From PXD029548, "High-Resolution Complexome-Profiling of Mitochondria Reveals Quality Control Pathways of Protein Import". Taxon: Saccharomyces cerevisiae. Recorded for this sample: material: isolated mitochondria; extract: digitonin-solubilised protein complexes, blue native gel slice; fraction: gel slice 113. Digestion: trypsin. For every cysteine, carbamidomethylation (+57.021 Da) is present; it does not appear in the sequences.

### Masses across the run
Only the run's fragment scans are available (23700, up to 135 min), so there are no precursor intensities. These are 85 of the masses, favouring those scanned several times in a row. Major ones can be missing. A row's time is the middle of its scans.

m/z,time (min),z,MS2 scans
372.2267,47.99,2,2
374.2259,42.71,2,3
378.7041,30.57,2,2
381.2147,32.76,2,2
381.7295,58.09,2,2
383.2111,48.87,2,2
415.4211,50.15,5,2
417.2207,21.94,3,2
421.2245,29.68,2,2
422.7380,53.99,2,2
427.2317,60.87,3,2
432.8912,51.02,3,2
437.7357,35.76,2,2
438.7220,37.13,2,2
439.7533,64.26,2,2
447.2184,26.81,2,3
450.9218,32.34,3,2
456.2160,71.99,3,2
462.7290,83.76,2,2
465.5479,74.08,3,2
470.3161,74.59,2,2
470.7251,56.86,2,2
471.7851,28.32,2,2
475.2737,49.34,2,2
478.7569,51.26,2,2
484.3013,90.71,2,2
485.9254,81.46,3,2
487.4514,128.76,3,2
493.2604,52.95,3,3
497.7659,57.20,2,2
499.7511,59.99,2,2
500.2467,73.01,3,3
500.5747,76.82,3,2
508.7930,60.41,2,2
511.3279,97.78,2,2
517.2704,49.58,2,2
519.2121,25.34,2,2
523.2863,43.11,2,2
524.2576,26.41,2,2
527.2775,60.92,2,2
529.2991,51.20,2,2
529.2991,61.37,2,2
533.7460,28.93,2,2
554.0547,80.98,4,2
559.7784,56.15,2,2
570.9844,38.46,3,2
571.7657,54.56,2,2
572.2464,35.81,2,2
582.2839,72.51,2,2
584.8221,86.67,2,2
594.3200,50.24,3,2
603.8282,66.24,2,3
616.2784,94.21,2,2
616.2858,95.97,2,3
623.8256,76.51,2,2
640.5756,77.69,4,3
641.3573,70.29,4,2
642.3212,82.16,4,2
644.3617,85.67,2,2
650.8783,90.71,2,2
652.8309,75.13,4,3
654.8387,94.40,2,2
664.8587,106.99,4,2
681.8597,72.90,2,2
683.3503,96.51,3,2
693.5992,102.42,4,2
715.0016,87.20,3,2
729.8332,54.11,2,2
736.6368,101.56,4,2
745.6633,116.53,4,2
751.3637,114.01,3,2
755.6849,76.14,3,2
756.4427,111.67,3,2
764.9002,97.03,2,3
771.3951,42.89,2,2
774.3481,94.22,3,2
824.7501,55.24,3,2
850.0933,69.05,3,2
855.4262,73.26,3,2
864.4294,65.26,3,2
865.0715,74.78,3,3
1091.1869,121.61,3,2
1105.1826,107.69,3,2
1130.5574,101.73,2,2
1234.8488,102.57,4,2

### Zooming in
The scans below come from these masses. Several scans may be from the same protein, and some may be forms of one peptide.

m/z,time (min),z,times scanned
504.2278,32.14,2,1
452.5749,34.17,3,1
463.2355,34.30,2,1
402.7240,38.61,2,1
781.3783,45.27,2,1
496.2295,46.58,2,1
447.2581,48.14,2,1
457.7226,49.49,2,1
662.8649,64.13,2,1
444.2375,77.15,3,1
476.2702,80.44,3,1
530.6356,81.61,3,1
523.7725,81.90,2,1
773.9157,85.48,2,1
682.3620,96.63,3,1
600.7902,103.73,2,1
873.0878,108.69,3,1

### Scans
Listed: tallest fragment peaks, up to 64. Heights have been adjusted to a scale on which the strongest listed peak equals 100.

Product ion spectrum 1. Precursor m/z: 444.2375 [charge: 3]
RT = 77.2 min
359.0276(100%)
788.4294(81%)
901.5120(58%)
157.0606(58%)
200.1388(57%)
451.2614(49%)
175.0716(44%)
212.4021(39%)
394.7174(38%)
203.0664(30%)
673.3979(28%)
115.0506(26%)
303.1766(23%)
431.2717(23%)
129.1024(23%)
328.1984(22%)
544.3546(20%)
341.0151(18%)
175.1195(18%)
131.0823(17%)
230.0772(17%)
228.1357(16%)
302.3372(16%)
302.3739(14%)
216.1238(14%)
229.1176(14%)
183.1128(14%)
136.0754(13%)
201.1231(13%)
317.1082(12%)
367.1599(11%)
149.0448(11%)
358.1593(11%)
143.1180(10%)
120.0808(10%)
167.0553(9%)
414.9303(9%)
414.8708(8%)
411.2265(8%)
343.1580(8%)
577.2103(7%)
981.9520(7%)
Matches:
#1 SDNILDELKQR	very high
Assigned peaks: 788.4294 y6 | 901.5120 y7 | 200.1388 int. NI-CO | 451.2614 y7++ | 175.0716 a2 | 394.7174 y6++ | 203.0664 b2 | 673.3979 y5 | 303.1766 y2 | 431.2717 y3 | 328.1984 y5-H2O++ | 544.3546 y4 | 175.1195 y1 | 230.0772 int. DN | 228.1357 int. NI | 229.1176 int. LD | 201.1231 int. LD-CO | 317.1082 b3 | 358.1593 int. LDE

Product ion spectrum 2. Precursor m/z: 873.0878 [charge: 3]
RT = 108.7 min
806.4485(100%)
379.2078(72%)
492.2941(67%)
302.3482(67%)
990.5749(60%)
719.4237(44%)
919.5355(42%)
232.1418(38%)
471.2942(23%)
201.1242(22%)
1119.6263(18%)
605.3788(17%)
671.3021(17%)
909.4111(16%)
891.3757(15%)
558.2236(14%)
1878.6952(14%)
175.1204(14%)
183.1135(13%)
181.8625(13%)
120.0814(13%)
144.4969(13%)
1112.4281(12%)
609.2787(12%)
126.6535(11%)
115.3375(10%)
Matches:
#1 EVTDMLYGVGSGSDSEALSNIIFGR	high
Assigned peaks: 806.4485 y7 | 379.2078 y3 | 492.2941 y4 | 990.5749 y9 | 719.4237 y6 | 919.5355 y8 | 232.1418 y2 | 201.1242 a2 | 1119.6263 y10 | 605.3788 y5 | 671.3021 b6-H2O | 909.4111 b8 | 891.3757 b8-H2O | 558.2236 b5-H2O | 175.1204 y1 | 120.0814 immonium F

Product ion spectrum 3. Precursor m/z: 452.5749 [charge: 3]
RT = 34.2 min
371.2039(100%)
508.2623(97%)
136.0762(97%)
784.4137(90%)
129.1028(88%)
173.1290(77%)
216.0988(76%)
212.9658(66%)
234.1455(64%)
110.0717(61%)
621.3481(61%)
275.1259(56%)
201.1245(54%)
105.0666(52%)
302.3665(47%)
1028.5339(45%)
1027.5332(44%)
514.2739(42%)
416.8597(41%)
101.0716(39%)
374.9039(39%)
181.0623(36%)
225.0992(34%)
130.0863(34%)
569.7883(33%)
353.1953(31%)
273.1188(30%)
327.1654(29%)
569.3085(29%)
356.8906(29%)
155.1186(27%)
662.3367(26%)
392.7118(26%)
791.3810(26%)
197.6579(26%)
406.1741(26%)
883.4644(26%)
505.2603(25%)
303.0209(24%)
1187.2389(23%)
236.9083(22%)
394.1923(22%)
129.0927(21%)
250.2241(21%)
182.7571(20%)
Matches:
#1 LSQGSVYLHHSK	very high
Assigned peaks: 371.2039 y3 | 508.2623 y4 | 136.0762 immonium Y | 784.4137 y6 | 129.1028 y1-H2O | 173.1290 a2 | 216.0988 int. SQ | 234.1455 y2 | 110.0717 immonium H | 621.3481 y5 | 275.1259 int. HH | 201.1245 b2 | 1028.5339 y9 13C | 1027.5332 y9 | 514.2739 y9++ | 101.0716 immonium Q | 225.0992 int. HS | 130.0863 y1-NH3 | 569.7883 y10-NH3++ | 353.1953 y3-H2O | 273.1188 int. SQG | 392.7118 y6++ | 505.2603 y9-H2O++

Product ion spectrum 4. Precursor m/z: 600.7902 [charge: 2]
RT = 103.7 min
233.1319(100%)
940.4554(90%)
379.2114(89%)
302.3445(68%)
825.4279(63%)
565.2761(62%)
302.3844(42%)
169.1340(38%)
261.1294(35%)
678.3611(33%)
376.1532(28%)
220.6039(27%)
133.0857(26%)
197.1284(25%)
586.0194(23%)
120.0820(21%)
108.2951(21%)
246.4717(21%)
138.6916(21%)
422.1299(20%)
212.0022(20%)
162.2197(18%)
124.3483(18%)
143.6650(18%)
Matches:
#1 M(ox)LDFLADFGR	very high
Assigned peaks: 233.1319 a2 | 940.4554 y8 | 379.2114 y3 | 825.4279 y7 | 565.2761 y5 | 261.1294 b2 | 678.3611 y6 | 376.1532 b3 | 197.1284 b2-CH4SO | 120.0820 immonium F

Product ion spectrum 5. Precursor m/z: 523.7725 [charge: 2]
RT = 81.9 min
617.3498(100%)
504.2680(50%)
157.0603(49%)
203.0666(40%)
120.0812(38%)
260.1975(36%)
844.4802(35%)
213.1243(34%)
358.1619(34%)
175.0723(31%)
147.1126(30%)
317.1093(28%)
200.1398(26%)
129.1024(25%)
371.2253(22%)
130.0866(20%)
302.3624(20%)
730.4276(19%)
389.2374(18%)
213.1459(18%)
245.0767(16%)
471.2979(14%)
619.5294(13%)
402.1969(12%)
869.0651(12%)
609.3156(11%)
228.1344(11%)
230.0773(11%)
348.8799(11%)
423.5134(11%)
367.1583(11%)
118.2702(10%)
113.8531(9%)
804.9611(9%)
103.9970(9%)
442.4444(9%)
Compared with scan 1, this peptide measures about 284.16 Da lighter. Shared peaks include that scan's b2 and b3. Shifted by that mass: scan 1's y3 to 147.1126 (y1 here), y4 to 260.1975 (y2 here), y5 to 389.2374 (y3 here), y6 to 504.2680 (y4 here), y7 to 617.3498 (y5 here).
Matches:
#1 SDNILDELK	very high
Assigned peaks: 617.3498 y5 | 504.2680 y4 | 203.0666 b2 | 260.1975 y2 | 844.4802 y7 | 358.1619 int. LDE | 175.0723 a2 | 147.1126 y1 | 317.1093 b3 | 200.1398 int. NI-CO | 129.1024 y1-H2O | 371.2253 y3-H2O | 130.0866 y1-NH3 | 730.4276 y6 | 389.2374 y3 | 245.0767 int. DE | 228.1344 int. NI | 230.0773 int. DN

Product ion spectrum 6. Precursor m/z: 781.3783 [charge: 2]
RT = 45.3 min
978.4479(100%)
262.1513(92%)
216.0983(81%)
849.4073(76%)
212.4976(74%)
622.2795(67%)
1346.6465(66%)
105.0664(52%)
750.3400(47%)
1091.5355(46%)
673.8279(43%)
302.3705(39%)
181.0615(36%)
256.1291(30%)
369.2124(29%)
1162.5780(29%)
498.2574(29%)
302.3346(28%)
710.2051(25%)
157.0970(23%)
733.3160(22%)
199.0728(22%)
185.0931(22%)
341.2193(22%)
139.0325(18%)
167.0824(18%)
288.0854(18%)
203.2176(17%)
Matches:
#1 SQPSALEVQGTSDSR	very high
Assigned peaks: 978.4479 y9 | 262.1513 y2 | 216.0983 b2 | 849.4073 y8 | 622.2795 y6 | 1346.6465 y13 | 750.3400 y7 | 1091.5355 y10 | 673.8279 y13++ | 256.1291 int. PSA | 369.2124 int. PSAL | 1162.5780 y11 | 498.2574 int. PSALE | 157.0970 int. PS-CO | 733.3160 y7-NH3 | 199.0728 b2-NH3 | 185.0931 int. PS | 167.0824 int. PS-H2O

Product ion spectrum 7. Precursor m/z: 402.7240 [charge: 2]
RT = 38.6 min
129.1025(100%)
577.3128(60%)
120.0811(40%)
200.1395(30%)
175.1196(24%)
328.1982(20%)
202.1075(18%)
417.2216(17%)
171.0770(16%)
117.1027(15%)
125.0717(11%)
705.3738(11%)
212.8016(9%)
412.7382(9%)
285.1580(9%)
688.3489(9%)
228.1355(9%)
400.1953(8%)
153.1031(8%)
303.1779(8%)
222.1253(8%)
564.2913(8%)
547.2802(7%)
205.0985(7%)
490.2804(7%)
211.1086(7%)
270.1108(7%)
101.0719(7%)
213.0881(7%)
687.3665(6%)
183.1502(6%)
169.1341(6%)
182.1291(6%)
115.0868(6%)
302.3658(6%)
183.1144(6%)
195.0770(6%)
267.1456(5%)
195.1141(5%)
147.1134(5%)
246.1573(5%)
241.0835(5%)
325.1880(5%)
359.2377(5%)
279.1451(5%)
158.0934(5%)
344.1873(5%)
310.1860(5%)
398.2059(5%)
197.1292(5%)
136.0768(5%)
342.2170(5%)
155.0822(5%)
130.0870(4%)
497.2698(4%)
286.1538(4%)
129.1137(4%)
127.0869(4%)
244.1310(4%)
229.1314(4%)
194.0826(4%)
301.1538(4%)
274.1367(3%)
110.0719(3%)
Matches:
#1 VQSMLAR	very high
Assigned peaks: 577.3128 y5 | 200.1395 a2 | 175.1196 y1 | 705.3738 y6 | 688.3489 y6-NH3 | 228.1355 b2 | 490.2804 y4 | 211.1086 b2-NH3 | 101.0719 immonium Q | 687.3665 y6-H2O | 246.1573 y2 | 359.2377 y3 | 158.0934 y1-NH3 | 344.1873 y6-H2O++ | 342.2170 y3-NH3 | 129.1137 immonium R | 229.1314 y2-NH3

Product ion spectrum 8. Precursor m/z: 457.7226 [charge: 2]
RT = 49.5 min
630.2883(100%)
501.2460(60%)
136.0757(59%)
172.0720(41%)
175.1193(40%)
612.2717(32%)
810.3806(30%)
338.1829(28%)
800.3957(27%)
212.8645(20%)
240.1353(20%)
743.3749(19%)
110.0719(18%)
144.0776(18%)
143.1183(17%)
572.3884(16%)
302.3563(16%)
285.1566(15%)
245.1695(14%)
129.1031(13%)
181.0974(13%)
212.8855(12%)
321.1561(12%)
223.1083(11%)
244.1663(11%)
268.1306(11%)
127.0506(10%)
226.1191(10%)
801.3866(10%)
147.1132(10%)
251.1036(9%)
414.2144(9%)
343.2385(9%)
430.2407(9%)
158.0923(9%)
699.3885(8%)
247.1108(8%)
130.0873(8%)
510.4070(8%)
Matches:
#1 NGLEYYR	very high
Assigned peaks: 630.2883 y4 | 501.2460 y3 | 136.0757 immonium Y | 172.0720 b2 | 175.1193 y1 | 338.1829 y2 | 800.3957 y6 | 743.3749 y5 | 144.0776 a2 | 285.1566 b3 | 321.1561 y2-NH3 | 268.1306 b3-NH3 | 158.0923 y1-NH3

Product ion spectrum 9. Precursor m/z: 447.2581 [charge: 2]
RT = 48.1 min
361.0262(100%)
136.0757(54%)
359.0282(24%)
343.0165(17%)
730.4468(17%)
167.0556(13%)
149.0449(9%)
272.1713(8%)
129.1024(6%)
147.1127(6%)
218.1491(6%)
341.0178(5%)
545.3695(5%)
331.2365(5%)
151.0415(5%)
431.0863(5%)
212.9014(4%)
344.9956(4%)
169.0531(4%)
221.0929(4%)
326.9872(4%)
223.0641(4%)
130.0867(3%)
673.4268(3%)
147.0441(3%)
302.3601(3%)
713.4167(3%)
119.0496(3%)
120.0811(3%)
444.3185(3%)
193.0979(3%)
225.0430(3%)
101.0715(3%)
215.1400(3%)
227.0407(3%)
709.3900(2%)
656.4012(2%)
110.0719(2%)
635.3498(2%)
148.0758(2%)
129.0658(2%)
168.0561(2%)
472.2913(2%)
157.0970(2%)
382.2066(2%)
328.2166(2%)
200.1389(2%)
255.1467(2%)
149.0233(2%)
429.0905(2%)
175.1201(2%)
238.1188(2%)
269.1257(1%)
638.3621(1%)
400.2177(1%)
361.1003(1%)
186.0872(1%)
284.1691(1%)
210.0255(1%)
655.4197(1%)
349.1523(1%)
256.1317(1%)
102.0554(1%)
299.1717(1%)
Matches:
#1 YGQTLLAK	very high
Assigned peaks: 136.0757 immonium Y | 730.4468 y7 | 129.1024 y1-H2O | 147.1127 y1 | 218.1491 y2 | 545.3695 y5 | 331.2365 y3 | 221.0929 b2 | 130.0867 y1-NH3 | 673.4268 y6 | 713.4167 y7-NH3 | 444.3185 y4 | 193.0979 a2 | 101.0715 immonium Q | 656.4012 y6-NH3 | 328.2166 y6-H2O++ | 200.1389 y2-H2O | 400.2177 int. GQTL | 655.4197 y6-H2O | 349.1523 b3

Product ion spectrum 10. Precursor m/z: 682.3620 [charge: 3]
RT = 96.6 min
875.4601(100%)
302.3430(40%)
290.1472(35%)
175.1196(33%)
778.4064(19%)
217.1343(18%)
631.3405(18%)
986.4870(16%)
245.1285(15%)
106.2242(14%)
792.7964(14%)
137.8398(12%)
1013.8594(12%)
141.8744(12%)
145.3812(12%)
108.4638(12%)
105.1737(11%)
Matches:
#1 SKVNENISNLAPFLIDDR	high
Assigned peaks: 875.4601 y7 | 290.1472 y2 | 175.1196 y1 | 778.4064 y6 | 217.1343 int. PF-CO | 631.3405 y5 | 986.4870 b9 | 245.1285 int. PF

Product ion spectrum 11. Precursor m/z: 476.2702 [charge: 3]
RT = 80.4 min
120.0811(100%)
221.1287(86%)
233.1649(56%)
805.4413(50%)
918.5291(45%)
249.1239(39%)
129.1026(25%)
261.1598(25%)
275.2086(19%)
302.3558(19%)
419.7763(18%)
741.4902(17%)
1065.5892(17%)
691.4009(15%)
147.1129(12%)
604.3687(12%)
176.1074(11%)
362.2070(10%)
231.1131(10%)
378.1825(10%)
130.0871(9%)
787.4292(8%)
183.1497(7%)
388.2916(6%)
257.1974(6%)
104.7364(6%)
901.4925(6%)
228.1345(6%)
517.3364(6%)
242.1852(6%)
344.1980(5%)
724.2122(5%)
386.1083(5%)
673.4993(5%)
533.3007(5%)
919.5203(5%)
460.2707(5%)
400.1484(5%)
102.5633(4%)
Matches:
#1 IFTFLNSSEIKK	very high
Assigned peaks: 120.0811 immonium F | 221.1287 int. FT-CO | 233.1649 a2 | 805.4413 y7 | 918.5291 y8 | 249.1239 int. FT | 129.1026 y1-H2O | 261.1598 b2 | 275.2086 y2 | 1065.5892 y9 | 691.4009 y6 | 147.1129 y1 | 604.3687 y5 | 362.2070 b3 | 231.1131 int. FT-H2O | 130.0871 y1-NH3 | 787.4292 y7-H2O | 388.2916 y3 | 257.1974 y2-H2O | 901.4925 y8-NH3 | 228.1345 int. LN | 517.3364 y4 | 242.1852 int. IK | 344.1980 b3-H2O | 533.3007 y9++

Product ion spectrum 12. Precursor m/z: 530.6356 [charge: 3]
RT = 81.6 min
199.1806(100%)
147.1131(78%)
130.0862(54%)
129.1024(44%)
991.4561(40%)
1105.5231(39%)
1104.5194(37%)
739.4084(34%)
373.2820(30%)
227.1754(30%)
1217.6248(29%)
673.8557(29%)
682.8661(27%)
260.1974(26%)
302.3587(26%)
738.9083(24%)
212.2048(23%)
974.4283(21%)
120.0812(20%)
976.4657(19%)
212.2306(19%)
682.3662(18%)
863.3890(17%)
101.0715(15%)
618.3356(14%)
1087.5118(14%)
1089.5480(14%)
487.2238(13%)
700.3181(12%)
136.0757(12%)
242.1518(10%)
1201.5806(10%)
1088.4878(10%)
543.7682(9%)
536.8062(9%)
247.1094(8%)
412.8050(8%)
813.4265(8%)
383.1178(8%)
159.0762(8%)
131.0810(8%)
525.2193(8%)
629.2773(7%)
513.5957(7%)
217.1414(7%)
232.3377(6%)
Matches:
#1 ILQYADREIDLIK	very high
Assigned peaks: 199.1806 a2 | 147.1131 y1 | 130.0862 y1-NH3 | 129.1024 y1-H2O | 739.4084 y12++ 13C | 373.2820 y3 | 227.1754 b2 | 1217.6248 b10 | 673.8557 y11-NH3++ | 682.8661 y11++ 13C | 260.1974 y2 | 738.9083 y12++ | 682.3662 y11++ | 101.0715 immonium Q | 618.3356 y10++ | 136.0757 immonium Y | 242.1518 int. LQ | 536.8062 y9++

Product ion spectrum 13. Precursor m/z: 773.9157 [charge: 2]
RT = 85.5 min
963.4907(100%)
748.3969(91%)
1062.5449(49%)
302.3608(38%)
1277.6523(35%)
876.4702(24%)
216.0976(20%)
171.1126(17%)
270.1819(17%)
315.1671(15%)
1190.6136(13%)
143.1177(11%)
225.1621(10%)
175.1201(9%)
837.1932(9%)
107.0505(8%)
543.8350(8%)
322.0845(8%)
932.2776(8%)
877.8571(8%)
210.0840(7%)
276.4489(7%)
Matches:
#1 GLVSQVSQPESFLR	very high
Assigned peaks: 963.4907 y8 | 748.3969 y6 | 1062.5449 y9 | 1277.6523 y11 | 876.4702 y7 | 216.0976 int. SQ | 171.1126 b2 | 270.1819 b3 | 315.1671 int. VSQ | 1190.6136 y10 | 143.1177 a2 | 175.1201 y1

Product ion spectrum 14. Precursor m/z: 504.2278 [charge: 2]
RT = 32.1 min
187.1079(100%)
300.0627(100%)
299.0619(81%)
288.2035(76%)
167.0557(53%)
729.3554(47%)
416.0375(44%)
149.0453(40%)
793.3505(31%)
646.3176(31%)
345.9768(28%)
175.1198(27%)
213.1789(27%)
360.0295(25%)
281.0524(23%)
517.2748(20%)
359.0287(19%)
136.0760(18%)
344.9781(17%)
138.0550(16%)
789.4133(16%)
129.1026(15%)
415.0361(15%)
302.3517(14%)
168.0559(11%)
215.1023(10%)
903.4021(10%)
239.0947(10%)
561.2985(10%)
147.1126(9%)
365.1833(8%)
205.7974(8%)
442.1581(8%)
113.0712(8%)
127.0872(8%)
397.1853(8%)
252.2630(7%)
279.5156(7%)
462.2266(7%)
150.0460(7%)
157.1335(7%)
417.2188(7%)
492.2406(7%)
Matches:
#1 DVM(ox)ENDIR	very high
Assigned peaks: 187.1079 a2 | 288.2035 y2 | 729.3554 y6-CH4SO | 793.3505 y6 | 646.3176 y5 | 175.1198 y1 | 517.2748 y4 | 215.1023 b2 | 365.1833 y6-CH4SO++ | 397.1853 y6++

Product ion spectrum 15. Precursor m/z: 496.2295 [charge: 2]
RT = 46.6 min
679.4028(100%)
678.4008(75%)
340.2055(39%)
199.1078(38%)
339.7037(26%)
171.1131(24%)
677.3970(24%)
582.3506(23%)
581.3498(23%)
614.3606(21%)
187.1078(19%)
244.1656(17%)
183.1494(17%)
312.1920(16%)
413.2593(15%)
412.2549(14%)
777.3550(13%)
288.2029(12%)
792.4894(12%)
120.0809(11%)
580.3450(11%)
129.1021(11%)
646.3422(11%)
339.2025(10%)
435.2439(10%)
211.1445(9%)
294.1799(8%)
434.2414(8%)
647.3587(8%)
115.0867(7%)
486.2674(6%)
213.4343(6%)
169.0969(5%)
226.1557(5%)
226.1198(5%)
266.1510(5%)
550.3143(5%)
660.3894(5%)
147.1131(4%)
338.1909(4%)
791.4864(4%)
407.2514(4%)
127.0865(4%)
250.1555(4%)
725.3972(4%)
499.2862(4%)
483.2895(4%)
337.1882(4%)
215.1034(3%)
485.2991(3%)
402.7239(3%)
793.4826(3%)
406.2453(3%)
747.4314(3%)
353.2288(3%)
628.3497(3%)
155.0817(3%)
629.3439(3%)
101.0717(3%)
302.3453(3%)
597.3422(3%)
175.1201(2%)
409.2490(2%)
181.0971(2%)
Relative to scan 14, this peptide measures about 16.00 Da lighter. The peaks in common include that scan's b2, y1 and y2. Shifted by that mass: scan 14's y6 to 777.3550.
Matches:
#1 DVMENDIR	moderate
Assigned peaks: 187.1078 a2 | 777.3550 y6 | 288.2029 y2 | 215.1034 b2 | 175.1201 y1

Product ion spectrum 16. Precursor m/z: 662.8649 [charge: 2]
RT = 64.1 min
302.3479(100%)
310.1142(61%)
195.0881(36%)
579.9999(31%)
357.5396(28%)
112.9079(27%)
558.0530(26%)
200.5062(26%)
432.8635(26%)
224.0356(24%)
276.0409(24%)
Matches:
#1 GHDIVTVIGGATGK	low
Assigned peaks: 310.1142 b3 | 195.0881 b2

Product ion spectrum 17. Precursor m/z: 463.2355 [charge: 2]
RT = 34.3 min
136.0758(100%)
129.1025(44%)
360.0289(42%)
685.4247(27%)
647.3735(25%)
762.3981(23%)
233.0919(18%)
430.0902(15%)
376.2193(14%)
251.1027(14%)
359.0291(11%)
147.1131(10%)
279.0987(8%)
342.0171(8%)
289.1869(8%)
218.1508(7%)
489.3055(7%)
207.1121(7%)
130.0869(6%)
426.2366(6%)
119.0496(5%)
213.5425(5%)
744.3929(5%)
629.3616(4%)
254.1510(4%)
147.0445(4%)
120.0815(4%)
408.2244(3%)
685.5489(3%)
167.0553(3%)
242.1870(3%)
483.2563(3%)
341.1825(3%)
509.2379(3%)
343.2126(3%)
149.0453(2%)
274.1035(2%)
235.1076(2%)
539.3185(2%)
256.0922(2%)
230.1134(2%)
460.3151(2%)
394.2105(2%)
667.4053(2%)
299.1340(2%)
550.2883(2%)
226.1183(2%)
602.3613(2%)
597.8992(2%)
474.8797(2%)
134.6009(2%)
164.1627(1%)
Matches:
#1 YDGTLSAAK	very high
Assigned peaks: 136.0758 immonium Y | 129.1025 y1-H2O | 647.3735 y7 | 762.3981 y8 | 376.2193 y4 | 251.1027 a2 | 147.1131 y1 | 279.0987 b2 | 289.1869 y3 | 218.1508 y2 | 489.3055 y5 | 130.0869 y1-NH3 | 744.3929 y8-H2O | 629.3616 y7-H2O | 274.1035 int. DGT | 256.0922 int. DGT-H2O | 230.1134 int. SAA

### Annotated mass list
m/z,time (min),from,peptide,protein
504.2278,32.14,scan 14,DVM(ox)ENDIR,MSY1
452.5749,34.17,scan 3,LSQGSVYLHHSK,MSY1
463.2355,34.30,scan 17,YDGTLSAAK,MSY1
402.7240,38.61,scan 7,VQSMLAR,MSY1
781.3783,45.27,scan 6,SQPSALEVQGTSDSR,MSY1
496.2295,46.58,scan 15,DVMENDIR (uncertain),"MSY1, if the peptide is right"
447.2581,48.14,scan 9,YGQTLLAK,MSY1
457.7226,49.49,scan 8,NGLEYYR,MSY1
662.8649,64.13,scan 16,GHDIVTVIGGATGK (uncertain),"MSY1, if the peptide is right"
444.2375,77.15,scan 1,SDNILDELKQR,MSY1
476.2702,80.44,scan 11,IFTFLNSSEIKK,MSY1
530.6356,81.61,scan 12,ILQYADREIDLIK,MSY1
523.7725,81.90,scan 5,SDNILDELK,MSY1
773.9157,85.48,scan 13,GLVSQVSQPESFLR,MSY1
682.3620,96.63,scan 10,SKVNENISNLAPFLIDDR,MSY1
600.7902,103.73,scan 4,M(ox)LDFLADFGR,MSY1
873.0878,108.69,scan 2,EVTDMLYGVGSGSDSEALSNIIFGR,MSY1

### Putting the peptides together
- Scans 1, 2, 3, 4, 5, 6, 7, 8, 9, 10, 11, 12, 13, 14 and 17: 15 peptides of Tyrosine--tRNA ligase, mitochondrial (MSY1, P48527). These scans cover residues 38-77, 142-149, 166-172, 200-209, 213-219, 342-353, 366-407, 417-429 and 446-475 of its 492 residues. Scans 15 and 16 may belong here too.